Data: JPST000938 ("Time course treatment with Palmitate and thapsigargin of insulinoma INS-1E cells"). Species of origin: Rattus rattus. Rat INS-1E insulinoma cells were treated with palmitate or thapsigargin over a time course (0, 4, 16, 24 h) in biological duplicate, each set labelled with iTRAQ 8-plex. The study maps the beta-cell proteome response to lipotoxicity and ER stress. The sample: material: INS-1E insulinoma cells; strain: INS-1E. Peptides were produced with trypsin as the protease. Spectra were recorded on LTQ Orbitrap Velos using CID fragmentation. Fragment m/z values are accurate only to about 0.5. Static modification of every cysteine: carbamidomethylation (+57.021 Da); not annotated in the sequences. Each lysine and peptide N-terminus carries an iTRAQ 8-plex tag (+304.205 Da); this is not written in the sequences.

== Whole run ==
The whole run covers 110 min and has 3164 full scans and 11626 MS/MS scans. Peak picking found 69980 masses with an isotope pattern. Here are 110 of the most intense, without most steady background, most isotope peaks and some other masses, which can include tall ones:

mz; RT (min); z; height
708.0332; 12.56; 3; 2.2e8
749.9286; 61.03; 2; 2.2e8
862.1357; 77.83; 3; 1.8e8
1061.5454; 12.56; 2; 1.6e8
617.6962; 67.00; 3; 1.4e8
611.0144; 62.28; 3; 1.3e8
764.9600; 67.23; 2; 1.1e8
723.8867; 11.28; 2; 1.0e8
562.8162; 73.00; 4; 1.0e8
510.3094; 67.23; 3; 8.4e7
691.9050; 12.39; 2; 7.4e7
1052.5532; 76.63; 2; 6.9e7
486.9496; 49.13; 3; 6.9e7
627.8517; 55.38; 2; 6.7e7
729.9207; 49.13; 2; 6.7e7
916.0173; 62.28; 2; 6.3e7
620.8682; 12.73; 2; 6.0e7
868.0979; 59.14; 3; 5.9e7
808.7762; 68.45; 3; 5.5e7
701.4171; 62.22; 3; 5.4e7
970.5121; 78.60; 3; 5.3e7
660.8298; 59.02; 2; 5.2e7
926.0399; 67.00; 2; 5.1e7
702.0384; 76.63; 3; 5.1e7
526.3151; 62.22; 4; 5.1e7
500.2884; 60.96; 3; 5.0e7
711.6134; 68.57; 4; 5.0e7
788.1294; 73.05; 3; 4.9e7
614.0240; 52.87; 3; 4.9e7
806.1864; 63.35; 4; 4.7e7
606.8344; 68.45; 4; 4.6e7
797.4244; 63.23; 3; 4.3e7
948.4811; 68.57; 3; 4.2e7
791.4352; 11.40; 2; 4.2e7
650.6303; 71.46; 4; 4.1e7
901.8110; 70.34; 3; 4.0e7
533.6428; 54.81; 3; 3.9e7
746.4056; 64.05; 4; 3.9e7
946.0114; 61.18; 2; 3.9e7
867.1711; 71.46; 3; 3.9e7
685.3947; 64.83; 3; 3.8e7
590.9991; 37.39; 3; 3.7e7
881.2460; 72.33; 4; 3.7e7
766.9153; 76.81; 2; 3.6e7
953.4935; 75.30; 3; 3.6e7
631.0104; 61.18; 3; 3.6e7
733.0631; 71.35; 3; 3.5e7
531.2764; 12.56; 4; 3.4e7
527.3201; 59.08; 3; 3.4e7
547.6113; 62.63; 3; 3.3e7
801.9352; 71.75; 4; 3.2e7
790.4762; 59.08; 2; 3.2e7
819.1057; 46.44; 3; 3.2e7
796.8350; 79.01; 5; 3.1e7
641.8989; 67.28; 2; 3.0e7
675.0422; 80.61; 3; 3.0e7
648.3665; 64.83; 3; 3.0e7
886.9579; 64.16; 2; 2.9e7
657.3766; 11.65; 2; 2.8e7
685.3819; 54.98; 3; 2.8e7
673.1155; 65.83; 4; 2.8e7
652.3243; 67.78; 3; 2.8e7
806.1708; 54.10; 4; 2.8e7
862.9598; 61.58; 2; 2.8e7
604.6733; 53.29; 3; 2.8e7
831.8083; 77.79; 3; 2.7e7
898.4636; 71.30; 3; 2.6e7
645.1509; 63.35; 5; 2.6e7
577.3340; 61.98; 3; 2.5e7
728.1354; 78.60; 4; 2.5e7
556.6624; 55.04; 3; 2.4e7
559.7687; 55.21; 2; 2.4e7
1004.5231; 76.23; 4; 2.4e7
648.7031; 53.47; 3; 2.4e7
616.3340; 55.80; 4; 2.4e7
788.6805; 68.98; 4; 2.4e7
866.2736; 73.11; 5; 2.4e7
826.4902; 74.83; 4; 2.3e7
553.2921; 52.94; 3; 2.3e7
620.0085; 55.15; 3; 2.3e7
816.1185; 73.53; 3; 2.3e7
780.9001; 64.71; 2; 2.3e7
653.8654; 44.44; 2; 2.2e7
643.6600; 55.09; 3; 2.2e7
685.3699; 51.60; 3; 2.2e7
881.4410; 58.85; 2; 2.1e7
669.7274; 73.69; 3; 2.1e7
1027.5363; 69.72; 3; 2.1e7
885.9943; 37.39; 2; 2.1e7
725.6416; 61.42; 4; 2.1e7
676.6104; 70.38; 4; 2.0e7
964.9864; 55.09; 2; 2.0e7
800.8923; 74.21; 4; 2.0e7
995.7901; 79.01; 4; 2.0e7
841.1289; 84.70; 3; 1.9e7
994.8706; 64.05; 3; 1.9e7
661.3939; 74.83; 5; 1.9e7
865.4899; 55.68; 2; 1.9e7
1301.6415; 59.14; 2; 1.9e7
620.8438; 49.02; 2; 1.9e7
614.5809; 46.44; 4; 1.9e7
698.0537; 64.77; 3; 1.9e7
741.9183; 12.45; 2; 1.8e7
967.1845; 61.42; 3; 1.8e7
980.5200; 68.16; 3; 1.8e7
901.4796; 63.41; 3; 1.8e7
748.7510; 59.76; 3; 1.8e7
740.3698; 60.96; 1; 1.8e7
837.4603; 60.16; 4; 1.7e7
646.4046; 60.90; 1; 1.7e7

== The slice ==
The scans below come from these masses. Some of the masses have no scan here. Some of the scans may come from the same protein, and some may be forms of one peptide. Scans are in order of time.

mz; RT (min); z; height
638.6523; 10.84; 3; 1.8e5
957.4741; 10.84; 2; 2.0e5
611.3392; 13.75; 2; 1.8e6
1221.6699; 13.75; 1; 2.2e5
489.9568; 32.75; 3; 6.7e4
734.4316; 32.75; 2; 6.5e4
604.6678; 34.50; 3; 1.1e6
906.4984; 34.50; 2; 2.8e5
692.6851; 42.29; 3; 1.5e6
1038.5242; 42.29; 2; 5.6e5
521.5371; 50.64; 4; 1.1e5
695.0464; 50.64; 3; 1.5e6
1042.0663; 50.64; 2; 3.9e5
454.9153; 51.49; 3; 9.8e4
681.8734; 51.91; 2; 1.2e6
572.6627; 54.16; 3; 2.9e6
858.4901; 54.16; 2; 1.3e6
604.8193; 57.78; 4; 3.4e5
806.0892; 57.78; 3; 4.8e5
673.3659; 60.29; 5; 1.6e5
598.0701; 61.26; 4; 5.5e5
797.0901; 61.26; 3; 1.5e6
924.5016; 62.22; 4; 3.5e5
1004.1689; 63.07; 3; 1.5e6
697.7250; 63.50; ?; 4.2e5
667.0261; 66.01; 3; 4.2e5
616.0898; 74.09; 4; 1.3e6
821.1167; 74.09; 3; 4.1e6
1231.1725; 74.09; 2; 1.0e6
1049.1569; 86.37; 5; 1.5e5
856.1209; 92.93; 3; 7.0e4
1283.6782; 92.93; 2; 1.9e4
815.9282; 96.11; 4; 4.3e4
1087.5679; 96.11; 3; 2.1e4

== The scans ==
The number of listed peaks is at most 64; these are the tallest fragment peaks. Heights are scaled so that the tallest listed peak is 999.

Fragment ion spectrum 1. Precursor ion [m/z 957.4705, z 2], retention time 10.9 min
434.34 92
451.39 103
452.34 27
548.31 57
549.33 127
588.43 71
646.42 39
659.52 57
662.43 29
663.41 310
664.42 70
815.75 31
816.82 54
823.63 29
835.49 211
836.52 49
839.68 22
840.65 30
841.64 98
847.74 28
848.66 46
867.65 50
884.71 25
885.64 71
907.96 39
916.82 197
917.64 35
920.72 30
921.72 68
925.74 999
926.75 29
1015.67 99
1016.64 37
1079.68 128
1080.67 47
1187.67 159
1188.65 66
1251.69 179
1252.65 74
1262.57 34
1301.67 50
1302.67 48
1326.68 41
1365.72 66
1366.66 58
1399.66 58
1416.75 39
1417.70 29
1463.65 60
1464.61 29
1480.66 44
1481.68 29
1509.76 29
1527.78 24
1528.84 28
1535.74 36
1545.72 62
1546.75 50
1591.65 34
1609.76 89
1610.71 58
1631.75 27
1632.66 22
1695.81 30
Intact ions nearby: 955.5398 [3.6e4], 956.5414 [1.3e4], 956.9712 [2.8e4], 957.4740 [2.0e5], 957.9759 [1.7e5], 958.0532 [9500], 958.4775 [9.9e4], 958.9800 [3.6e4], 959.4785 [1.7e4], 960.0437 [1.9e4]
What it could be:
  ENN(+0.98)GDSSM(+15.99)VAHK | 90%
Source protein: Protein phosphatase 1E (Ppm1e, Q80Z30, Rattus norvegicus)
Ions assigned: b(1) = 434.34, y(1) = 451.39, y(1) M+1 = 452.34, b(2) = 548.31, y(2) = 588.43, b(3)-NH3 = 646.42, y(3) = 659.52, b(3) = 663.41, b(3) M+1 = 664.42, b(5) = 835.49, b(5) M+1 = 836.52, y(7) = 1079.68, y(7) M+1 = 1080.67, y(9) = 1251.69, y(9) M+1 = 1252.65, b(10) = 1326.68

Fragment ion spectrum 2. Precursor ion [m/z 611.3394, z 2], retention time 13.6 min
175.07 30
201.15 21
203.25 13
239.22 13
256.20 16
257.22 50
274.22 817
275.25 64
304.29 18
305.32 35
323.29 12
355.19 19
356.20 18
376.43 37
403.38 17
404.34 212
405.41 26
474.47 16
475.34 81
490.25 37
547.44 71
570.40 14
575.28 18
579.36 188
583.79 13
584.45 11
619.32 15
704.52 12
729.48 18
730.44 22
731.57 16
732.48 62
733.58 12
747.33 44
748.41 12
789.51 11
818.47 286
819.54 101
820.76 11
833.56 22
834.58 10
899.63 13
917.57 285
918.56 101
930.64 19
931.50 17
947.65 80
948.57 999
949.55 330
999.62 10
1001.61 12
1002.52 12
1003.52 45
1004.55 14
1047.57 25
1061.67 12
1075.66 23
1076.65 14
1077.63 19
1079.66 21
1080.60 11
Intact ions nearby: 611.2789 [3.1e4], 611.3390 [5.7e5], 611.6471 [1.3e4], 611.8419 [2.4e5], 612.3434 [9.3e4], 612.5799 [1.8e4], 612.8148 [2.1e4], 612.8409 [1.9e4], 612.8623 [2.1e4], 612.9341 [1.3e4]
What it could be:
  VAQETDVR | 99%
Source protein: DNA repair protein RAD50 (Rad50, Q9JIL8, Rattus norvegicus)
Ions assigned: y(1) = 175.07, y(2)-NH3 = 257.22, y(2) = 274.22, a(1) = 376.43, b(1) = 404.34, b(1) M+1 = 405.41, b(2) = 475.34, y(4) = 490.25, y(6)-NH3 = 730.44, b(4) = 732.48, b(4) M+1 = 733.58, y(6) = 747.33, y(6) M+1 = 748.41, y(7) = 818.47, y(7) M+1 = 819.54, b(5) = 833.56, b(5) M+1 = 834.58, b(6) = 948.57, b(6) M+1 = 949.55, b(7) = 1047.57

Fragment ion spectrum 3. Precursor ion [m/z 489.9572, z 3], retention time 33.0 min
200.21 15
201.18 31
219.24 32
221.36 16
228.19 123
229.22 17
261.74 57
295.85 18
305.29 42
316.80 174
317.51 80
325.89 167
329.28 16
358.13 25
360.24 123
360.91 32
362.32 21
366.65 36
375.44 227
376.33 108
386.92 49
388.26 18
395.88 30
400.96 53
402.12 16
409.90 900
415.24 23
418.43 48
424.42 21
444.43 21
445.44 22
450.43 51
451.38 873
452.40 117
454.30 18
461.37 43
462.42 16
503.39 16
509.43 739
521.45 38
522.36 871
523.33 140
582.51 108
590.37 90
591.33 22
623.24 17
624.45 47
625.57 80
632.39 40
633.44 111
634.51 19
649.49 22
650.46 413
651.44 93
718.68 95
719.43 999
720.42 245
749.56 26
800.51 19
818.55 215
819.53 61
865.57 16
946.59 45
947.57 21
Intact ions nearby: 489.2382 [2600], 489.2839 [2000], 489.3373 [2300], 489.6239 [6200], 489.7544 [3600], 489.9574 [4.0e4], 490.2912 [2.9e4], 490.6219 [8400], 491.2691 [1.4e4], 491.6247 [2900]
What it could be:
  GDLEVQAK | 99%
Source protein: Ribosome biogenesis protein BRX1 homolog (Brix1, Q4QQT6, Rattus norvegicus)
Ions assigned: y(2)++ = 261.74, y(3)++ = 325.89, b(4)++ = 360.24, b(1) = 362.32, y(4)++ = 375.44, b(5)++ = 409.90, y(1) = 451.38, y(1) M+1 = 452.40, b(7)++ = 509.43, y(2) = 522.36, y(2) M+1 = 523.33, b(3) = 590.37, b(3) M+1 = 591.33, y(3)-H2O = 632.39, y(3)-NH3 = 633.44, y(3)-NH3 M+1 = 634.51, y(3) = 650.46, y(3) M+1 = 651.44, b(4) = 719.43, b(4) M+1 = 720.42, y(4) = 749.56, b(5) = 818.55, b(5) M+1 = 819.53, b(6) = 946.59, b(6) M+1 = 947.57

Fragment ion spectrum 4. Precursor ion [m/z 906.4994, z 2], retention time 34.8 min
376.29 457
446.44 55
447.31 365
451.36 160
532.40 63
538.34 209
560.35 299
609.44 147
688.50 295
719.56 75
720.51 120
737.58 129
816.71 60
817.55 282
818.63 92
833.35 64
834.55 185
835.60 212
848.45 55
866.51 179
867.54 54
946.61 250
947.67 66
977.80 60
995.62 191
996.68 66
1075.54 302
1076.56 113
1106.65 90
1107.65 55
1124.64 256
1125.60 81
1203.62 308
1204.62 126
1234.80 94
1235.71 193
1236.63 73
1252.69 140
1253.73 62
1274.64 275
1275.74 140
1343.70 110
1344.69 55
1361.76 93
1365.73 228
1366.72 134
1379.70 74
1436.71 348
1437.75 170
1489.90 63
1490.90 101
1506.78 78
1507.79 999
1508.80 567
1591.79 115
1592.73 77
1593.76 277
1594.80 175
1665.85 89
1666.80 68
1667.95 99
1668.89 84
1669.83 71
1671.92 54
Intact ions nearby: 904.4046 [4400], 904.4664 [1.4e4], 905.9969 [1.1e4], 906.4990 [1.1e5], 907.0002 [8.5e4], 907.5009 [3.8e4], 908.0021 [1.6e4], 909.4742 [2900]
What it could be:
  AALQEEEQASK | 99%
Source protein: Kinesin-like protein KIF2A (Kif2a, Q9WV63, Rattus norvegicus)
Ions assigned: b(1) = 376.29, b(2) = 447.31, y(1) = 451.36, a(3) = 532.40, y(2) = 538.34, b(3) = 560.35, y(3) = 609.44, b(4) = 688.50, y(4)-NH3 = 720.51, y(4) = 737.58, b(5) = 817.55, b(5) M+1 = 818.63, y(5)-H2O = 848.45, y(5) = 866.51, y(5) M+1 = 867.54, b(6) = 946.61, b(6) M+1 = 947.67, y(6) = 995.62, y(6) M+1 = 996.68, b(7) = 1075.54, b(7) M+1 = 1076.56, y(7)-H2O = 1106.65, y(7) = 1124.64, y(7) M+1 = 1125.60, b(8) = 1203.62, b(8) M+1 = 1204.62, y(8)-NH3 = 1235.71, y(8)-NH3 M+1 = 1236.63, y(8) = 1252.69, y(8) M+1 = 1253.73, b(9) = 1274.64, b(9) M+1 = 1275.74, b(10)-H2O = 1343.70, b(10) = 1361.76, y(9) = 1365.73, y(9) M+1 = 1366.72, y(10) = 1436.71, y(10) M+1 = 1437.75

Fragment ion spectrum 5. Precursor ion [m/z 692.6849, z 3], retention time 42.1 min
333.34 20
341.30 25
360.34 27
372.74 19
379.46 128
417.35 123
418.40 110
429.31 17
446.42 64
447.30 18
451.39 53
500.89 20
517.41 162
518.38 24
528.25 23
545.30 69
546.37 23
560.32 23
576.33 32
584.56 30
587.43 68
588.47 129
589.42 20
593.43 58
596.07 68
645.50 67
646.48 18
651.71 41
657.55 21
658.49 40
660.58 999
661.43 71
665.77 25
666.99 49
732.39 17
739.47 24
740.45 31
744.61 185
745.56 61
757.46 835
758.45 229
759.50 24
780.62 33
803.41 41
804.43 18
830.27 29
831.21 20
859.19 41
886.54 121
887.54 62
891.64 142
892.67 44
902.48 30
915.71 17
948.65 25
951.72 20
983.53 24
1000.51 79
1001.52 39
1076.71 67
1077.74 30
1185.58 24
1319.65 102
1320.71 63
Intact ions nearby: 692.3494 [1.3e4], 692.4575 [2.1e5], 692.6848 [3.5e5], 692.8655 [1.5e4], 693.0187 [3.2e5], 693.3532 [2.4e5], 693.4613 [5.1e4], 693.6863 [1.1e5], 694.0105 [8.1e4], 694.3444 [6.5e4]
What it could be:
  LVAGVM(+15.99)GQNEPDQGGQR | 99%
Source protein: 3-hydroxyacyl-CoA dehydrogenase type-2 (Hsd17b10, O70351, Rattus norvegicus)
Ions assigned: y(3) = 360.34, y(7)++ = 379.46, y(4) = 417.35, y(9)++ = 500.89, b(2) = 517.41, b(2) M+1 = 518.38, y(5) = 545.30, y(5) M+1 = 546.37, b(3) = 588.47, b(3) M+1 = 589.42, y(11)++ = 593.43, b(9)++ = 596.07, b(4) = 645.50, b(4) M+1 = 646.48, b(10)++ = 660.58, y(12)++ = 666.99, y(7)-H2O = 739.47, y(7)-NH3 = 740.45, b(5) = 744.61, b(5) M+1 = 745.56, y(7) = 757.46, y(7) M+1 = 758.45, y(15)++ = 780.62, b(14)++ = 859.19, y(8) = 886.54, b(6) = 891.64, b(6) M+1 = 892.67, b(7) = 948.65, b(16)++ = 951.72, y(9)-NH3 = 983.53, y(9) = 1000.51, y(9) M+1 = 1001.52, b(8) = 1076.71, b(8) M+1 = 1077.74, y(11) = 1185.58, b(10) = 1319.65, b(10) M+1 = 1320.71

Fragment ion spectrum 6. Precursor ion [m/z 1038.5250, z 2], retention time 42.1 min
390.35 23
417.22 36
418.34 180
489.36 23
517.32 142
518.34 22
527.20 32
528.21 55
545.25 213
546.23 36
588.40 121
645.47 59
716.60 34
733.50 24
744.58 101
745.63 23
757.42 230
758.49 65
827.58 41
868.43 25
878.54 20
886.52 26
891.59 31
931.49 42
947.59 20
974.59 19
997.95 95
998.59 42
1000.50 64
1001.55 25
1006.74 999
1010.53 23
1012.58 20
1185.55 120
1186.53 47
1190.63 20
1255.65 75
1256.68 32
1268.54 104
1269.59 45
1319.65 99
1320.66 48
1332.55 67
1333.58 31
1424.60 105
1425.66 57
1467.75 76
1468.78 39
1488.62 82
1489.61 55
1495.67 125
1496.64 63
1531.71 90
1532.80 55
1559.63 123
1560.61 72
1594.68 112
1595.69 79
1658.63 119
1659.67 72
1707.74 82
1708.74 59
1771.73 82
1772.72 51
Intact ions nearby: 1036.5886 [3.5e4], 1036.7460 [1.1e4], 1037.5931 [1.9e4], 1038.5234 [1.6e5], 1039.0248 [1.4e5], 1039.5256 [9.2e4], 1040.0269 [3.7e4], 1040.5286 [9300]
The same neutral mass as scan 5, at another charge and at about the same time. Recurring here: scan 5's b(6), b(10), y(4), y(5), y(7), y(8), y(9) and y(11).
What it could be:
  LVAGVM(+15.99)GQNEPDQGGQR | 99%
Source protein: 3-hydroxyacyl-CoA dehydrogenase type-2 (Hsd17b10, O70351, Rattus norvegicus)
Ions assigned: a(1) = 390.35, y(4) = 417.22, b(1) = 418.34, a(2) = 489.36, b(2) = 517.32, b(2) M+1 = 518.34, y(5)-H2O = 527.20, y(5)-NH3 = 528.21, y(5) = 545.25, y(5) M+1 = 546.23, b(3) = 588.40, b(4) = 645.47, b(5) = 744.58, b(5) M+1 = 745.63, y(7) = 757.42, y(7) M+1 = 758.49, y(8)-H2O = 868.43, y(8) = 886.52, b(6) = 891.59, b(7)-NH3 = 931.49, y(9) = 1000.50, y(9) M+1 = 1001.55, y(11) = 1185.55, y(11) M+1 = 1186.53, b(9) = 1190.63, b(10) = 1319.65, b(10) M+1 = 1320.66, y(12) = 1332.55, y(12) M+1 = 1333.58, y(14) = 1488.62, y(14) M+1 = 1489.61, b(12) = 1531.71, b(12) M+1 = 1532.80, y(15) = 1559.63, y(15) M+1 = 1560.61, y(16) = 1658.63

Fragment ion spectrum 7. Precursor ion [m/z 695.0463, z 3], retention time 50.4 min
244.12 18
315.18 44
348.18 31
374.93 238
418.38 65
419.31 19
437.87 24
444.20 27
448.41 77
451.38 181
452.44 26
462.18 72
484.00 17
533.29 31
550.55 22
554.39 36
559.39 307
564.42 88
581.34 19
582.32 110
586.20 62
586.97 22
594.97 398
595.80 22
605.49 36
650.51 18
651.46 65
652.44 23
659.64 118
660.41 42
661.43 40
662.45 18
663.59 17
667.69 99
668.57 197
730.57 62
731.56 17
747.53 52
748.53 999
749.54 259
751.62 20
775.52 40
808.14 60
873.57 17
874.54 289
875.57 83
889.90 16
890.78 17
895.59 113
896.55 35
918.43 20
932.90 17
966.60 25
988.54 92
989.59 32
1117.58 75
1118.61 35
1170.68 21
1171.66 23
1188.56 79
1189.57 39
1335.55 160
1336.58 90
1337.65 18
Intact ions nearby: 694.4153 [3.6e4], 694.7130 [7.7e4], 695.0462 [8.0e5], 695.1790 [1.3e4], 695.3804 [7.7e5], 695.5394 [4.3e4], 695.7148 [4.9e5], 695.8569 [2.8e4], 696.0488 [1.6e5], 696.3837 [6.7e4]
What it could be:
  LDQNVNEAM(+15.99)PSLK | 99%
Source protein: Similar to human chromosome 5 open reading frame 15 (C10h5orf15, D3ZQ77, Rattus norvegicus)
Ions assigned: y(4)++ = 374.93, b(1) = 418.38, b(1) M+1 = 419.31, y(5)++ = 448.41, y(1) = 451.38, y(1) M+1 = 452.44, b(2) = 533.29, b(7)++ = 559.39, y(2) = 564.42, b(8)++ = 594.97, y(8)++ = 605.49, y(3) = 651.46, y(3) M+1 = 652.44, b(9)-H2O++ = 659.64, b(3) = 661.43, b(3) M+1 = 662.45, b(9)++ = 668.57, y(4)-H2O = 730.57, y(4)-H2O M+1 = 731.56, y(4) = 748.53, y(4) M+1 = 749.54, b(4) = 775.52, b(5) = 874.54, b(5) M+1 = 875.57, y(5) = 895.59, y(5) M+1 = 896.55, y(6) = 966.60, b(6) = 988.54, b(6) M+1 = 989.59, b(7) = 1117.58, b(7) M+1 = 1118.61, b(8)-H2O = 1170.68, b(8)-NH3 = 1171.66, b(8) = 1188.56, b(8) M+1 = 1189.57, b(9) = 1335.55, b(9) M+1 = 1336.58

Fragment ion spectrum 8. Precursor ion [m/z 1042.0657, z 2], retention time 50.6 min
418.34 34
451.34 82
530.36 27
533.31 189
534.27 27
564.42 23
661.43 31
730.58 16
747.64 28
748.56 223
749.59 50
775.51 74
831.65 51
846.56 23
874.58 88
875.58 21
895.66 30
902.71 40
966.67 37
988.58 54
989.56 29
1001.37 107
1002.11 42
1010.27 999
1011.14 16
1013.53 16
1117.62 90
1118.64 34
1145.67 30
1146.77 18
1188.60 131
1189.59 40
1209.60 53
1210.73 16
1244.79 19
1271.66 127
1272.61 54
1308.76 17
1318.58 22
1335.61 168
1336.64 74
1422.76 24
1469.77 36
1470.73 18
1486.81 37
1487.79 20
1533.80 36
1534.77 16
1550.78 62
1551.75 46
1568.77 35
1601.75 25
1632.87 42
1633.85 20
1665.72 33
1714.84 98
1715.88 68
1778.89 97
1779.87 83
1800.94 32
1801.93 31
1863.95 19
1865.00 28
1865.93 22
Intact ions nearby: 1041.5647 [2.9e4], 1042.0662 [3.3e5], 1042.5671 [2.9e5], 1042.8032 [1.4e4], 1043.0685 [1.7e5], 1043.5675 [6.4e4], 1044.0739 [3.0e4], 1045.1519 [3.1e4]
Same neutral mass as scan 7, in a different charge state and at about the same time. Recurring here: that scan's b(7), b(8), b(9), y(1), y(2), y(4), y(5) and y(6).
What it could be:
  LDQNVNEAM(+15.99)PSLK | 99%
Source protein: Similar to human chromosome 5 open reading frame 15 (C10h5orf15, D3ZQ77, Rattus norvegicus)
Ions assigned: b(1) = 418.34, y(1) = 451.34, b(2) = 533.31, b(2) M+1 = 534.27, y(2) = 564.42, b(3) = 661.43, y(4)-H2O = 730.58, y(4) = 748.56, y(4) M+1 = 749.59, b(4) = 775.51, a(5) = 846.56, b(5) = 874.58, b(5) M+1 = 875.58, y(5) = 895.66, y(6) = 966.67, b(6) = 988.58, b(6) M+1 = 989.56, b(7) = 1117.62, b(7) M+1 = 1118.64, b(8) = 1188.60, b(8) M+1 = 1189.59, y(8) = 1209.60, y(8) M+1 = 1210.73, y(9) = 1308.76, b(9)-NH3 = 1318.58, b(9) = 1335.61, b(9) M+1 = 1336.64, y(10) = 1422.76, y(11)-NH3 = 1533.80, y(11)-NH3 M+1 = 1534.77, y(11) = 1550.78, y(11) M+1 = 1551.75, b(12) = 1632.87, b(12) M+1 = 1633.85, y(12) = 1665.72

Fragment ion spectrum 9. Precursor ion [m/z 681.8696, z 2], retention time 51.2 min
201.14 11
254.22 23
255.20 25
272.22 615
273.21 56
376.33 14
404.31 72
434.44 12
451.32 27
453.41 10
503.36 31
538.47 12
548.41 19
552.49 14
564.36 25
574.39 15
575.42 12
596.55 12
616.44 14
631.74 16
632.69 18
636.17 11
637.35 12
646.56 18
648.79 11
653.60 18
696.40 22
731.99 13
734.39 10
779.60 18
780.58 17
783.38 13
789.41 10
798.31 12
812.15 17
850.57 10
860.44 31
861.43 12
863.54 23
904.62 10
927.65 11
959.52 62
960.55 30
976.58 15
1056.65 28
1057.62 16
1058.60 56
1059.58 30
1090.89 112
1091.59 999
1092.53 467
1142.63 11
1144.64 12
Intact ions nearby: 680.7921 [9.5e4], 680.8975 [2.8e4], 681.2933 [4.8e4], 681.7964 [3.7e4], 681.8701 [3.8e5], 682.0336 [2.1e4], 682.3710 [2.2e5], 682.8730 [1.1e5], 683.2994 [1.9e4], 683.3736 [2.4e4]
What it could be:
  VVACELDPR | 99%
Source protein: rRNA adenine N(6)-methyltransferase (Dimt1, B0BN90, Rattus norvegicus)
Ions assigned: y(2)-H2O = 254.22, y(2)-NH3 = 255.20, y(2) = 272.22, b(1) = 404.31, b(2) = 503.36, y(7) = 860.44, y(7) M+1 = 861.43, b(5) = 863.54, y(8) = 959.52, y(8) M+1 = 960.55, b(7) = 1091.59, b(7) M+1 = 1092.53

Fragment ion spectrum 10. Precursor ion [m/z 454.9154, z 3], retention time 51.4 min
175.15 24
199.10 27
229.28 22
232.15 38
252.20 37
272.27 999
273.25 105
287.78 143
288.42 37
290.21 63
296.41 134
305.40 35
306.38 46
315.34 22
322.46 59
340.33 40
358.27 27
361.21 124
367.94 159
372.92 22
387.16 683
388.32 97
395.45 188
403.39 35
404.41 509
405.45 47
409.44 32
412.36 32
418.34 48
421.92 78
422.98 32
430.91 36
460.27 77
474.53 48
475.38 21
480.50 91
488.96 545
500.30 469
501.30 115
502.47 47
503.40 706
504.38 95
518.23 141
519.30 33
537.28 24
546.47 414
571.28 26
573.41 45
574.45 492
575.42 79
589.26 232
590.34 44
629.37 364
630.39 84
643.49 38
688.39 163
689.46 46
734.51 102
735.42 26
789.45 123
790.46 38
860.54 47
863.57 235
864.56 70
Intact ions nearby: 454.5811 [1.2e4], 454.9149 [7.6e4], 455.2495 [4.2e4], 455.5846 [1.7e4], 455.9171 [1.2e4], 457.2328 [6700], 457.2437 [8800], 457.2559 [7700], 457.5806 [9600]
Same neutral mass as scan 9, in a different charge state and at about the same time. Shared peaks include scan 9's b(1), b(2), b(5), y(2) and y(7).
What it could be:
  VVACELDPR | 99%
Source protein: rRNA adenine N(6)-methyltransferase (Dimt1, B0BN90, Rattus norvegicus)
Ions assigned: y(1) = 175.15, y(2) = 272.27, b(3)++ = 287.78, y(5)++ = 315.34, b(4)++ = 367.94, y(3) = 387.16, y(3) M+1 = 388.32, y(6)++ = 395.45, b(1) = 404.41, b(1) M+1 = 405.45, y(7)++ = 430.91, y(8)++ = 480.50, b(6)++ = 488.96, y(4) = 500.30, y(4) M+1 = 501.30, b(2) = 503.40, b(2) M+1 = 504.38, a(3) or b(7)++ = 546.47, b(3) = 574.45, b(3) M+1 = 575.42, y(5) = 629.37, y(5) M+1 = 630.39, b(4) = 734.51, b(4) M+1 = 735.42, y(6) = 789.45, y(6) M+1 = 790.46, y(7) = 860.54, b(5) = 863.57, b(5) M+1 = 864.56

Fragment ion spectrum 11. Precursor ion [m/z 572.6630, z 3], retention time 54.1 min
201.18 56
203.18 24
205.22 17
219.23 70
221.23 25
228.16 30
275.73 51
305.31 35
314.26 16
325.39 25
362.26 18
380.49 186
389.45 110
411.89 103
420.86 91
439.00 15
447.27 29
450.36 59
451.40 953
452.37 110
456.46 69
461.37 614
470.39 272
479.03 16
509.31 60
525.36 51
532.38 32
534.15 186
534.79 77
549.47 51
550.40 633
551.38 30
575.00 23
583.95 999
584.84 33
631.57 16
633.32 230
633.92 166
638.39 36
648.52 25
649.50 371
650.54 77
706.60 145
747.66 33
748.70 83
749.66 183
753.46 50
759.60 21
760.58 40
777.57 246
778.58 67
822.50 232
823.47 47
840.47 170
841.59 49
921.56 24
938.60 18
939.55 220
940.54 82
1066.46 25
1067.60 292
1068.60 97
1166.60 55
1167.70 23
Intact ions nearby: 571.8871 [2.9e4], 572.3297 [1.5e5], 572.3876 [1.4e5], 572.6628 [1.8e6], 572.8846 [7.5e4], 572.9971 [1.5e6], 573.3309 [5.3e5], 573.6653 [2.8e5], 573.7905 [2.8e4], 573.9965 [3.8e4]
What it could be:
  GFEDSVQVVK | 99%
Source protein: Similar to human chromosome 5 open reading frame 15 (C10h5orf15, D3ZQ77, Rattus norvegicus)
Ions assigned: y(2)++ = 275.73, y(3)++ = 325.39, b(1) = 362.26, y(4)++ = 389.45, b(5)-H2O++ = 411.89, b(5)++ = 420.86, y(1) = 451.40, y(1) M+1 = 452.37, b(6)-H2O++ = 461.37, b(6)++ = 470.39, b(2) = 509.31, b(7)-H2O++ = 525.36, y(2)-H2O = 532.38, b(7)++ = 534.15, y(2) = 550.40, y(2) M+1 = 551.38, b(8)-H2O++ = 575.00, b(8)++ = 583.95, b(9)++ = 633.32, b(3) = 638.39, y(3) = 649.50, y(3) M+1 = 650.54, b(4) = 753.46, y(4)-H2O = 759.60, y(4)-NH3 = 760.58, y(4) = 777.57, y(4) M+1 = 778.58, b(5)-H2O = 822.50, b(5)-H2O M+1 = 823.47, b(5) = 840.47, b(5) M+1 = 841.59, b(6)-H2O = 921.56, b(6) = 939.55, b(6) M+1 = 940.54, b(7) = 1067.60, b(7) M+1 = 1068.60, b(8) = 1166.60, b(8) M+1 = 1167.70

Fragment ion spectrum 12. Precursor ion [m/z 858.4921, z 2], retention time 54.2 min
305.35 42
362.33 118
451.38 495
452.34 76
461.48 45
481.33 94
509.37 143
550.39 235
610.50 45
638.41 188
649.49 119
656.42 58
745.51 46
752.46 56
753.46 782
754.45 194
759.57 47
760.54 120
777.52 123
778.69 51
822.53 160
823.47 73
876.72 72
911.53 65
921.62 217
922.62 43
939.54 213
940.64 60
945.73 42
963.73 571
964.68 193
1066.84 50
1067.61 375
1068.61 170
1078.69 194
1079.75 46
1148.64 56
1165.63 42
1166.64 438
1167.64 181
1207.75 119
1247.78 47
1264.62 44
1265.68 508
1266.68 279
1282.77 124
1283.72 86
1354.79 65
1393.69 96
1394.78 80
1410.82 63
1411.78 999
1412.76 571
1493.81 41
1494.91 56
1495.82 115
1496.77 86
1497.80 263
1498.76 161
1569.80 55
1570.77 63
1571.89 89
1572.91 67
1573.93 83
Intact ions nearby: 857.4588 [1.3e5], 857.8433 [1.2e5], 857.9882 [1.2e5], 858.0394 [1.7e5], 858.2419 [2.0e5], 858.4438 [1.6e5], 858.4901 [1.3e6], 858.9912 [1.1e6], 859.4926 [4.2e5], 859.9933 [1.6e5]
The same neutral mass as scan 11, in a different charge state and at about the same time. Recurring here: scan 11's b(4), b(6), b(7), b(8), y(1), y(2), y(3) and y(4).
What it could be:
  GFEDSVQVVK | 99%
Source protein: Similar to human chromosome 5 open reading frame 15 (C10h5orf15, D3ZQ77, Rattus norvegicus)
Ions assigned: b(1) = 362.33, y(1) = 451.38, y(1) M+1 = 452.34, a(2) = 481.33, b(2) = 509.37, y(2) = 550.39, a(3) = 610.50, b(3) = 638.41, y(3) = 649.49, b(4) = 753.46, b(4) M+1 = 754.45, y(4)-H2O = 759.57, y(4)-NH3 = 760.54, y(4) = 777.52, y(4) M+1 = 778.69, b(5)-H2O = 822.53, y(5) = 876.72, a(6) = 911.53, b(6)-H2O = 921.62, b(6)-H2O M+1 = 922.62, b(6) = 939.54, b(6) M+1 = 940.64, y(6)-H2O = 945.73, y(6) = 963.73, y(6) M+1 = 964.68, b(7) = 1067.61, b(7) M+1 = 1068.61, y(7) = 1078.69, y(7) M+1 = 1079.75, b(8)-H2O = 1148.64, b(8) = 1166.64, b(8) M+1 = 1167.64, y(8) = 1207.75, b(9)-H2O = 1247.78, b(9) = 1265.68, b(9) M+1 = 1266.68, y(9) = 1354.79

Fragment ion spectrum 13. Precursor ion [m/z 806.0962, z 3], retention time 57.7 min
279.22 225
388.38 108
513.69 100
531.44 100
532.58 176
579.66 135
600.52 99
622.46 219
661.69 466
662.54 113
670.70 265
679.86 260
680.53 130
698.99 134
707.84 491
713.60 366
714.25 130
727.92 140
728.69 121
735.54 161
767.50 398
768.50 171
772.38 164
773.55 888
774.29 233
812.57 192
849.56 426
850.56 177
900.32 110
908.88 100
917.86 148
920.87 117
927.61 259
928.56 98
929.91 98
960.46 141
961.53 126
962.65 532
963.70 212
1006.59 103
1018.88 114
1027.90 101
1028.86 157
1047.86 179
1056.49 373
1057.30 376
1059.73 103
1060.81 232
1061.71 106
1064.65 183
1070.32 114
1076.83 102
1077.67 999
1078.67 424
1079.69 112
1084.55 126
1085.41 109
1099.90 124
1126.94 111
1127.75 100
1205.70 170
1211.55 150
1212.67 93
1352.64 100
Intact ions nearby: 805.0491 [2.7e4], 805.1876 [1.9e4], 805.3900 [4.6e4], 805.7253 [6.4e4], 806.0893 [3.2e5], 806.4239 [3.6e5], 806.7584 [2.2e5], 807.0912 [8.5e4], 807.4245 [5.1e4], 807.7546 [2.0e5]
What it could be:
  TSELNLDQFHDKTPY | 90%
Source protein: Calnexin (Canx, P35565, Rattus norvegicus)
Ions assigned: y(2) = 279.22, b(3) = 622.46, y(8)++ = 670.70, b(13)+++ = 713.60, y(9)++ = 727.92, b(4) = 735.54, y(4) = 812.57, b(5) = 849.56, b(5) M+1 = 850.56, y(5) = 927.61, y(5) M+1 = 928.56, b(6) or y(13)++ = 962.65, b(13)-H2O++ = 1060.81, y(6) = 1064.65, b(7) = 1077.67, b(7) M+1 = 1078.67, b(8) = 1205.70

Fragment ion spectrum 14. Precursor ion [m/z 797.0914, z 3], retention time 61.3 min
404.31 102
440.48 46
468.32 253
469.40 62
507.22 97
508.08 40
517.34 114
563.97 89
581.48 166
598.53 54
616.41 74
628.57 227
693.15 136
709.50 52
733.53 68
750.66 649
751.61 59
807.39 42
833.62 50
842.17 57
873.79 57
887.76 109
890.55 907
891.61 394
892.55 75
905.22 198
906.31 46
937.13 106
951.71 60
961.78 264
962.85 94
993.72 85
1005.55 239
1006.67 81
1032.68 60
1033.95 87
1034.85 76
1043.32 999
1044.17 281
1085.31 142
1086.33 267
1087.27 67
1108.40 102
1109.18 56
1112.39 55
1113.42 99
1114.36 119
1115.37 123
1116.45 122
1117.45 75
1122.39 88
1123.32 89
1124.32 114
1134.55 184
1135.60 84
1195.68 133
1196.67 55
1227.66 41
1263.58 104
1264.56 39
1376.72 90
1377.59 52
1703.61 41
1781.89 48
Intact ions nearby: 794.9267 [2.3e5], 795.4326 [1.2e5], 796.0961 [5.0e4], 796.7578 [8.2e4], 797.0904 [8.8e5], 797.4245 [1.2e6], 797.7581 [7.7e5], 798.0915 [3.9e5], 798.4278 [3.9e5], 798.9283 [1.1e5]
What it could be:
  YIKLEEDGGCVIGGDR | 99%
Source protein: Deubiquitinating protein VCPIP1 (Vcpip1, Q8CF97, Rattus norvegicus)
Ions assigned: y(4) = 404.31, a(1) = 440.48, b(1) = 468.32, b(1) M+1 = 469.40, y(5) = 517.34, b(4)++ = 563.97, b(2) = 581.48, y(6)-H2O = 598.53, y(6) = 616.41, b(5)++ = 628.57, b(6)++ = 693.15, b(7)++ = 750.66, b(9)++ = 807.39, y(8) = 833.62, b(10)++ = 887.76, y(9) = 890.55, y(9) M+1 = 891.61, y(14)++ = 905.22, b(11)++ = 937.13, y(15)++ = 961.78, b(12)++ = 993.72, y(10) = 1005.55, y(10) M+1 = 1006.67, b(15)++ = 1108.40, y(11) = 1134.55, y(11) M+1 = 1135.60, y(12) = 1263.58, y(12) M+1 = 1264.56, y(13) = 1376.72, y(13) M+1 = 1377.59

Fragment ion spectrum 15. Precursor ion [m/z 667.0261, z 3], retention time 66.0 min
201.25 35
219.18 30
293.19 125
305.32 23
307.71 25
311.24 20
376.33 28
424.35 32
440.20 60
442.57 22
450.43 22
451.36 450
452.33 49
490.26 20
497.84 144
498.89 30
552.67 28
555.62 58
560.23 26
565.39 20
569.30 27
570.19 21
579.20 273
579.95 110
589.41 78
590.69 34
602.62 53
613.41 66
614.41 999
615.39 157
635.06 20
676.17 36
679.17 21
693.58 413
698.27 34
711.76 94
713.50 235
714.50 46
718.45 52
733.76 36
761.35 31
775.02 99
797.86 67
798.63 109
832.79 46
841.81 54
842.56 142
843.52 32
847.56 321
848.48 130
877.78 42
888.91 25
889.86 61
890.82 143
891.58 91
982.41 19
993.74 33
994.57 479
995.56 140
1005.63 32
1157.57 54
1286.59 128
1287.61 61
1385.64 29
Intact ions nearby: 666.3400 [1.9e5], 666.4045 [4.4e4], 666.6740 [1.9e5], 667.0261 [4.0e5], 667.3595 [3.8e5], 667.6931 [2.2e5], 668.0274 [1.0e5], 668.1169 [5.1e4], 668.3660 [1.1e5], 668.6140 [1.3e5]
What it could be:
  ANVEEFYEVYK | 99%
Source protein: Nucleoside diphosphate kinase homolog 7 (Nme7, Q9QXL7, Rattus norvegicus)
Ions assigned: y(2)++ = 307.71, b(1) = 376.33, b(5)++ = 424.35, y(1) = 451.36, y(1) M+1 = 452.33, b(2) = 490.26, b(6)++ = 497.84, b(7)++ = 579.20, b(3) = 589.41, y(2) = 614.41, y(2) M+1 = 615.39, b(9)++ = 693.58, y(3) = 713.50, y(3) M+1 = 714.50, b(4) = 718.45, b(10)++ = 775.02, y(4) = 842.56, y(4) M+1 = 843.52, b(5) = 847.56, b(5) M+1 = 848.48, b(6) = 994.57, b(6) M+1 = 995.56, y(5) = 1005.63, b(7) = 1157.57, b(8) = 1286.59, b(8) M+1 = 1287.61, b(9) = 1385.64

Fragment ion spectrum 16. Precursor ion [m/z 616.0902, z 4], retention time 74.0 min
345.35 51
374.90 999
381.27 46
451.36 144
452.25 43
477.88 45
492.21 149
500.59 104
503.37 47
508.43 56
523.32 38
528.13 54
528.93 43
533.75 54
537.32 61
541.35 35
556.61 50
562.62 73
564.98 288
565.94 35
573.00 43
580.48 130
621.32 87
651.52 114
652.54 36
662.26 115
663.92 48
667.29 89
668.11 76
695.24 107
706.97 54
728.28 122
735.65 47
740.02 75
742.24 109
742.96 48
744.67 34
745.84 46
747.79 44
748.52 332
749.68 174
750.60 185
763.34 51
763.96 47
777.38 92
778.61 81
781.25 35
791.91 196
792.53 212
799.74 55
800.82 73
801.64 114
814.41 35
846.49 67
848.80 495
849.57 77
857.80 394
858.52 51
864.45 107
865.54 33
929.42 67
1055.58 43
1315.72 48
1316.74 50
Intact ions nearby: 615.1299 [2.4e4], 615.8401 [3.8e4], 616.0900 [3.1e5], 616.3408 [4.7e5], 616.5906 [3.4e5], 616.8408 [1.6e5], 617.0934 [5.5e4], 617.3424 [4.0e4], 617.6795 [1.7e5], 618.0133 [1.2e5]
What it could be:
  SSGDYSATFLPGLIPAEK | 99%
Source protein: Deubiquitinating protein VCPIP1 (Vcpip1, Q8CF97, Rattus norvegicus)
Ions assigned: y(4)++ = 374.90, y(1) or a(2) = 451.36, a(3) = 508.43, y(8)++ = 564.98, y(2) = 580.48, y(9)++ = 621.32, y(3) = 651.52, y(3) M+1 = 652.54, b(10)++ = 667.29, y(10)++ = 695.24, b(11)-H2O++ = 706.97, y(4) = 748.52, y(4) M+1 = 749.68, y(12)++ = 781.25, b(13)-H2O++ = 791.91, b(5) = 814.41, b(14)-H2O++ = 848.80, b(14)++ = 857.80, b(8)-H2O = 1055.58, b(10)-H2O = 1315.72

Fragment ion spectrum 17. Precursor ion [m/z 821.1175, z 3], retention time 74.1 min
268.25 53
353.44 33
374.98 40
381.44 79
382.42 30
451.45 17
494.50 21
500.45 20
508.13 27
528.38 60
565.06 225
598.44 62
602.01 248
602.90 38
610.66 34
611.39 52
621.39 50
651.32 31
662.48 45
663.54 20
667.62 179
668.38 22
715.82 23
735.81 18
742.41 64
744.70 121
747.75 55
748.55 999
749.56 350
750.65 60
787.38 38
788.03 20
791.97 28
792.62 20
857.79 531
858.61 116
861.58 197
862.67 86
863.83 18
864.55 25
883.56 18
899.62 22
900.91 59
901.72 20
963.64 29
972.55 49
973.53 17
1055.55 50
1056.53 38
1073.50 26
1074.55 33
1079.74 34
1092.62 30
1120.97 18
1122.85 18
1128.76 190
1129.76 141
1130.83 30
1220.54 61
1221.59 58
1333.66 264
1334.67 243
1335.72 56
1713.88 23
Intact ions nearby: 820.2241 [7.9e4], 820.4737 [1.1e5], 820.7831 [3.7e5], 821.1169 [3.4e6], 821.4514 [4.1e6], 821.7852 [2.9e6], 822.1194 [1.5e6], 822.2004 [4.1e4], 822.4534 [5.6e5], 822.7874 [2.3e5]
Same neutral mass as scan 16, in a different charge state and at about the same time. Recurring here: scan 16's b(10)++, b(14)++, y(4), y(4)++, y(8)++ and y(9)++.
What it could be:
  SSGDYSATFLPGLIPAEK | 99%
Source protein: Deubiquitinating protein VCPIP1 (Vcpip1, Q8CF97, Rattus norvegicus)
Ions assigned: y(4)++ = 374.98, y(8)++ = 565.06, b(9)-H2O++ = 602.01, y(9)++ = 621.39, b(4) = 651.32, b(10)++ = 667.62, b(11)++ = 715.82, b(12)++ = 744.70, y(4) = 748.55, y(4) M+1 = 749.56, b(13)-H2O++ = 791.97, b(14)++ = 857.79, y(5) = 861.58, y(5) M+1 = 862.67, y(15)++ = 963.64, b(7) = 972.55, b(7) M+1 = 973.53, b(8)-H2O = 1055.55, b(8)-H2O M+1 = 1056.53, b(8) = 1073.50, y(8) = 1128.76, y(8) M+1 = 1129.76, b(9) = 1220.54, b(9) M+1 = 1221.59, b(10) = 1333.66, b(10) M+1 = 1334.67, b(14) = 1713.88

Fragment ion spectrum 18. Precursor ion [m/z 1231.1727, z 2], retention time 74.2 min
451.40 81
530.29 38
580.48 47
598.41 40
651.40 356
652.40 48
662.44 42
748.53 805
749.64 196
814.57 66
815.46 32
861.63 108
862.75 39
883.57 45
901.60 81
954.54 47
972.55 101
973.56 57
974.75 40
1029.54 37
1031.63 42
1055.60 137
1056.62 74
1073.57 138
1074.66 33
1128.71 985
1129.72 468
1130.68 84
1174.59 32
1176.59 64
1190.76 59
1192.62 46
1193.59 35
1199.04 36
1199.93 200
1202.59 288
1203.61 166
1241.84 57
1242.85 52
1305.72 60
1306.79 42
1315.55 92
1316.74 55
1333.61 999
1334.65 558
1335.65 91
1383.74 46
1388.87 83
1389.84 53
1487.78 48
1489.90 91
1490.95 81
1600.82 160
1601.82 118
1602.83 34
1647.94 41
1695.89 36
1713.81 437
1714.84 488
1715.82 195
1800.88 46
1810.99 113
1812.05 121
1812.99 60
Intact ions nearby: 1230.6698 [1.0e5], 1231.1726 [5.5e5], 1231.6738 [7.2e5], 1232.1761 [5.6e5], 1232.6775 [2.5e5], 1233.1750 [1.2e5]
The same neutral mass as scan 17, at another charge and at about the same time. The peaks in common include scan 17's b(7), b(8), b(10), b(14), y(4), y(5) and y(8).
What it could be:
  SSGDYSATFLPGLIPAEK | 99%
Source protein: Deubiquitinating protein VCPIP1 (Vcpip1, Q8CF97, Rattus norvegicus)
Ions assigned: y(1) = 451.40, y(2) = 580.48, y(3) = 651.40, y(3) M+1 = 652.40, y(4) = 748.53, y(4) M+1 = 749.64, b(5) = 814.57, b(5) M+1 = 815.46, y(5) = 861.63, y(5) M+1 = 862.75, b(6)-H2O = 883.57, b(6) = 901.60, b(7) = 972.55, b(7) M+1 = 973.56, y(7) = 1031.63, b(8)-H2O = 1055.60, b(8)-H2O M+1 = 1056.62, b(8) = 1073.57, b(8) M+1 = 1074.66, y(8) = 1128.71, y(8) M+1 = 1129.72, a(9) = 1192.62, b(9)-H2O = 1202.59, b(9)-H2O M+1 = 1203.61, y(9) = 1241.84, y(9) M+1 = 1242.85, a(10) = 1305.72, b(10)-H2O = 1315.55, b(10)-H2O M+1 = 1316.74, b(10) = 1333.61, b(10) M+1 = 1334.65, y(10) = 1388.87, y(10) M+1 = 1389.84, b(12) = 1487.78, y(11) = 1489.90, y(11) M+1 = 1490.95, b(13) = 1600.82, b(13) M+1 = 1601.82, y(13) = 1647.94, b(14)-H2O = 1695.89, b(14) = 1713.81, b(14) M+1 = 1714.84, y(14) or b(15) = 1810.99

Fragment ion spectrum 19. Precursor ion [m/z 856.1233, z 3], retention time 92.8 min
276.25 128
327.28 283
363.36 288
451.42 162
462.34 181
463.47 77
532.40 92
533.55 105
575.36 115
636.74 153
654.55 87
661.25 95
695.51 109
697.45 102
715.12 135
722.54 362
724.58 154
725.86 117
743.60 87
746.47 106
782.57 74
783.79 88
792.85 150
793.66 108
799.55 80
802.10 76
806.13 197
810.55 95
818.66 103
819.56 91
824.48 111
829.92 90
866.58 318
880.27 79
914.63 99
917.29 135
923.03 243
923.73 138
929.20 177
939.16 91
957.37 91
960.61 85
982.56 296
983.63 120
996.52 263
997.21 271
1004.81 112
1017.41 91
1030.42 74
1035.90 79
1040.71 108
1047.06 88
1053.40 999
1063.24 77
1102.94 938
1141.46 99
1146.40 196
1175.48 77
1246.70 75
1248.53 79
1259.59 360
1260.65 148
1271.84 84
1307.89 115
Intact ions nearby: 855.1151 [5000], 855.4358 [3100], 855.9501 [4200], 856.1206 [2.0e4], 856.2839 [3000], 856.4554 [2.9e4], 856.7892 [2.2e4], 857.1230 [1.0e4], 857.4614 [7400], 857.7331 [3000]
What it could be:
  NIYSFNTDPEVFLFLVSTR | 99%
Source protein: Proliferation-associated SNF2-like protein (Hells, M0R5Q8, Rattus norvegicus)
Ions assigned: y(2) = 276.25, y(3) = 363.36, y(4) = 462.34, y(4) M+1 = 463.47, b(2) = 532.40, y(5) = 575.36, y(11)++ = 654.55, b(3) = 695.51, y(6) = 722.54, b(10)++ = 743.60, b(4) = 782.57, b(11)++ = 792.85, b(12)++ = 866.58, b(13)++ = 923.03, y(8) = 982.56, y(8) M+1 = 983.63, b(14)++ = 996.52, b(15)++ = 1053.40, b(16)++ = 1102.94, b(17)++ = 1146.40, b(8) = 1259.59, b(8) M+1 = 1260.65, y(11) = 1307.89

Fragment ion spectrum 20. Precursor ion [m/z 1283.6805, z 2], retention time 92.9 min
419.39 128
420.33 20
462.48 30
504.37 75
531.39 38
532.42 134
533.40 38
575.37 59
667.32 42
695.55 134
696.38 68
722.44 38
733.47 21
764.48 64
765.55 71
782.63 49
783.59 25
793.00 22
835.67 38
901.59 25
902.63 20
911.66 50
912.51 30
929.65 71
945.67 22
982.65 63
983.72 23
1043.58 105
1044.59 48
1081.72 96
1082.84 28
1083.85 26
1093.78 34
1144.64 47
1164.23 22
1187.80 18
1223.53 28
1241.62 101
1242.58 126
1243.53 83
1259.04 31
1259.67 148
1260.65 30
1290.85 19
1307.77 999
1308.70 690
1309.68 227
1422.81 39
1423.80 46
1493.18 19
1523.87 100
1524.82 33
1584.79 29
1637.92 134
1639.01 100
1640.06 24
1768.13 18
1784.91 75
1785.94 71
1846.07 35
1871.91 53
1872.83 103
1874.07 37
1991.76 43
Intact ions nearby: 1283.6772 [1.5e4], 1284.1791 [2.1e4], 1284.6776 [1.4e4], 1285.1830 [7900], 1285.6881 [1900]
The same neutral mass as scan 19, at another charge and at about the same time. Shared peaks include that scan's b(3), b(4), b(8), y(4), y(5), y(6), y(8) and y(11).
What it could be:
  NIYSFNTDPEVFLFLVSTR | 99%
Source protein: Proliferation-associated SNF2-like protein (Hells, M0R5Q8, Rattus norvegicus)
Ions assigned: b(1) = 419.39, b(1) M+1 = 420.33, y(4) = 462.48, a(2) = 504.37, b(2) = 532.42, b(2) M+1 = 533.40, y(5) = 575.37, a(3) = 667.32, b(3) = 695.55, b(3) M+1 = 696.38, y(6) = 722.44, b(4)-H2O = 764.48, b(4)-NH3 = 765.55, b(4) = 782.63, b(4) M+1 = 783.59, y(7) = 835.67, a(5) = 901.59, b(5)-H2O = 911.66, b(5) = 929.65, y(8) = 982.65, y(8) M+1 = 983.72, b(6) = 1043.58, b(6) M+1 = 1044.59, y(9) = 1081.72, y(9) M+1 = 1082.84, b(7) = 1144.64, b(8)-H2O = 1241.62, b(8)-NH3 = 1242.58, b(8)-NH3 M+1 = 1243.53, b(8) = 1259.67, b(8) M+1 = 1260.65, y(11)-NH3 = 1290.85, y(11) = 1307.77, y(11) M+1 = 1308.70, y(12) = 1422.81, y(13) = 1523.87, y(13) M+1 = 1524.82, b(11) = 1584.79, y(14) = 1637.92, y(14) M+1 = 1639.01, y(15) = 1784.91, y(15) M+1 = 1785.94, y(16) = 1871.91

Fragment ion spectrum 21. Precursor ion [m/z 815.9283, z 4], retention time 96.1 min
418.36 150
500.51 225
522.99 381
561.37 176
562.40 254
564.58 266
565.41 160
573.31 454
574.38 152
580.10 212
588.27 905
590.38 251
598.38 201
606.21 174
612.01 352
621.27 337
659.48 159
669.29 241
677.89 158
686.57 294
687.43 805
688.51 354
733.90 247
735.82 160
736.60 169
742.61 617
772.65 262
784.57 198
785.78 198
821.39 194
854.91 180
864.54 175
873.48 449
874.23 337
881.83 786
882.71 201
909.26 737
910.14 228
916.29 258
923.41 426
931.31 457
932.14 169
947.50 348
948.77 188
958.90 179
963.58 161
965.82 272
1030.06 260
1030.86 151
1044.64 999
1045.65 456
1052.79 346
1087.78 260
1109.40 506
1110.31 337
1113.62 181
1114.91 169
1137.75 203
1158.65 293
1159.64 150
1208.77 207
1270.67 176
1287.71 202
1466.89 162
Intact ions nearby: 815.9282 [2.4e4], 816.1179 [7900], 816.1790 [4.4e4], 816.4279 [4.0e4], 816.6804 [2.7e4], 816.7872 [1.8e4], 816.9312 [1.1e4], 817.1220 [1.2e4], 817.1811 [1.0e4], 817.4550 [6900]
What it could be:
  LGDPAEYAHLVQM(+31.99)VIENPFLNGEVIR | 40%
Source protein: 3-hydroxyacyl-CoA dehydrogenase type-2 (Hsd17b10, O70351, Rattus norvegicus), if the peptide is right
Ions assigned: b(1) = 418.36, y(9)++ = 522.99, a(3) = 562.40, y(5) = 573.31, y(5) M+1 = 574.38, y(10)++ = 580.10, b(3) = 590.38, b(10)++ = 686.57, y(6) or b(4) = 687.43, b(13)++ = 881.83, b(14)++ = 931.31, y(8) = 947.50, y(25)+++ = 948.77, y(9) = 1044.64, y(9) M+1 = 1045.65, b(17)++ = 1109.40, y(10) = 1158.65, y(10) M+1 = 1159.64, y(11)-NH3 = 1270.67

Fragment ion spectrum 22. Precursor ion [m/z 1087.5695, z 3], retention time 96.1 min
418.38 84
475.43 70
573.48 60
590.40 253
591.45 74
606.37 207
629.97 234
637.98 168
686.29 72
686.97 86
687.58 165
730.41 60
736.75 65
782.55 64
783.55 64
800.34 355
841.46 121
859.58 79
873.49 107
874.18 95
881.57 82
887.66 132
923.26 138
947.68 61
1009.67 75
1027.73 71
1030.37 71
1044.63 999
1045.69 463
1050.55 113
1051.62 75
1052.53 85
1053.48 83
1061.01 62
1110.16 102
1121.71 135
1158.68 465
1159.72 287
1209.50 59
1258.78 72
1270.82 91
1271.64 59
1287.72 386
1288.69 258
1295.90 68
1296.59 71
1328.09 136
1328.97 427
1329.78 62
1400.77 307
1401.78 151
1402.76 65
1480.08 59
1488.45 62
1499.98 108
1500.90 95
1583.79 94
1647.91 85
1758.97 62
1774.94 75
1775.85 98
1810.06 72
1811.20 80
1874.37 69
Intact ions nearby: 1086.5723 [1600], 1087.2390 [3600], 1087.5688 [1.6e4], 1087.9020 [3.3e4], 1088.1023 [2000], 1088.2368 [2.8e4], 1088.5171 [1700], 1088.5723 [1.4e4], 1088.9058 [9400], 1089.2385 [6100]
What it could be:
  LGDPAEYAH(+15.99)LVQM(+15.99)VIENPFLNGEVIR | 50%
Source protein: 3-hydroxyacyl-CoA dehydrogenase type-2 (Hsd17b10, O70351, Rattus norvegicus), if the peptide is right
Ions assigned: b(1) = 418.38, b(2) = 475.43, y(5) = 573.48, b(3) = 590.40, b(3) M+1 = 591.45, b(9)++ = 637.98, b(4) or y(6) = 687.58, a(5) = 730.41, y(7)-H2O = 782.55, y(7)-NH3 = 783.55, y(7) = 800.34, a(6) = 859.58, b(13)++ = 881.57, b(6) = 887.66, y(8) = 947.68, y(9)-NH3 = 1027.73, y(9) = 1044.63, y(9) M+1 = 1045.69, b(7) = 1050.55, b(7) M+1 = 1051.62, b(16)++ = 1052.53, b(8) = 1121.71, y(10) = 1158.68, y(10) M+1 = 1159.72, y(11)-NH3 = 1270.82, y(11)-NH3 M+1 = 1271.64, y(11) or y(22)++ = 1287.72, y(12) = 1400.77, y(12) M+1 = 1401.78, y(13) = 1499.98, y(13) M+1 = 1500.90, y(15) = 1774.94, y(15) M+1 = 1775.85

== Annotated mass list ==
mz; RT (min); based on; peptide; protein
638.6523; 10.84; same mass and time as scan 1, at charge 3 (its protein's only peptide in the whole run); ENN(+0.98)GDSSM(+15.99)VAHK; Ppm1e (rests on one peptide)
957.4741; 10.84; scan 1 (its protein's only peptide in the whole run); ENN(+0.98)GDSSM(+15.99)VAHK; Ppm1e (rests on one peptide)
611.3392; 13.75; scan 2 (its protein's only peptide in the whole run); VAQETDVR; Rad50 (rests on one peptide)
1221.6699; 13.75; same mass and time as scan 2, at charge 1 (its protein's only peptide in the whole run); VAQETDVR; Rad50 (rests on one peptide)
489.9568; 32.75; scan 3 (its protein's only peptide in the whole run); GDLEVQAK; Brix1 (rests on one peptide)
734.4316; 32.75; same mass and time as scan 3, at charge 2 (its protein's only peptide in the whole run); GDLEVQAK; Brix1 (rests on one peptide)
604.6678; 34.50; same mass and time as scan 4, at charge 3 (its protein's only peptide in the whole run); AALQEEEQASK; Kif2a (rests on one peptide)
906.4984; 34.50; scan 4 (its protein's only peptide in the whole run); AALQEEEQASK; Kif2a (rests on one peptide)
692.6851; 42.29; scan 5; LVAGVM(+15.99)GQNEPDQGGQR; Hsd17b10
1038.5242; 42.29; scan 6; LVAGVM(+15.99)GQNEPDQGGQR; Hsd17b10
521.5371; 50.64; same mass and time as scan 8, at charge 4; LDQNVNEAM(+15.99)PSLK; C10h5orf15
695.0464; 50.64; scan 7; LDQNVNEAM(+15.99)PSLK; C10h5orf15
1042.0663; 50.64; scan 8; LDQNVNEAM(+15.99)PSLK; C10h5orf15
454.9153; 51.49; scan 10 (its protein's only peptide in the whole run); VVACELDPR; Dimt1 (rests on one peptide)
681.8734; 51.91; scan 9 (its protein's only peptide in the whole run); VVACELDPR; Dimt1 (rests on one peptide)
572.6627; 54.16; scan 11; GFEDSVQVVK; C10h5orf15
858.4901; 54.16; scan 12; GFEDSVQVVK; C10h5orf15
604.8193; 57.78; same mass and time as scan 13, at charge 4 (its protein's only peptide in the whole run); TSELNLDQFHDKTPY; Canx (rests on one peptide)
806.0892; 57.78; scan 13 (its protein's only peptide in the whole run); TSELNLDQFHDKTPY; Canx (rests on one peptide)
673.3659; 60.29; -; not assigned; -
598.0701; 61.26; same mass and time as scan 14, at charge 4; YIKLEEDGGCVIGGDR; Vcpip1
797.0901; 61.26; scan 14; YIKLEEDGGCVIGGDR; Vcpip1
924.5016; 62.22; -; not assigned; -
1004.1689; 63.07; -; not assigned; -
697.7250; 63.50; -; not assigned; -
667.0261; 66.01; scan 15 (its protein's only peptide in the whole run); ANVEEFYEVYK; Nme7 (rests on one peptide)
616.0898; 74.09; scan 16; SSGDYSATFLPGLIPAEK; Vcpip1
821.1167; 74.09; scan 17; SSGDYSATFLPGLIPAEK; Vcpip1
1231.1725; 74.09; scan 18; SSGDYSATFLPGLIPAEK; Vcpip1
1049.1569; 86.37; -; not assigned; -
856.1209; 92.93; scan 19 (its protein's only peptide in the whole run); NIYSFNTDPEVFLFLVSTR; Hells (rests on one peptide)
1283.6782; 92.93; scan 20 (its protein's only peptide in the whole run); NIYSFNTDPEVFLFLVSTR; Hells (rests on one peptide)
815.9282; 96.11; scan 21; LGDPAEYAHLVQM(+31.99)VIENPFLNGEVIR (only a guess); Hsd17b10, if the peptide is right
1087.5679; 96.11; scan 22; LGDPAEYAH(+15.99)LVQM(+15.99)VIENPFLNGEVIR (uncertain); Hsd17b10, if the peptide is right

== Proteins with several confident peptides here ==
- Scans 7, 8, 11 and 12: 2 peptides of Similar to human chromosome 5 open reading frame 15 (C10h5orf15, D3ZQ77, Rattus norvegicus). These scans cover residues 194-203 and 261-273 of its 280 residues.
- Scans 14, 16, 17 and 18: 2 peptides of Deubiquitinating protein VCPIP1 (Vcpip1, Q8CF97, Rattus norvegicus). These scans cover residues 313-330 and 387-402 of its 1221 residues.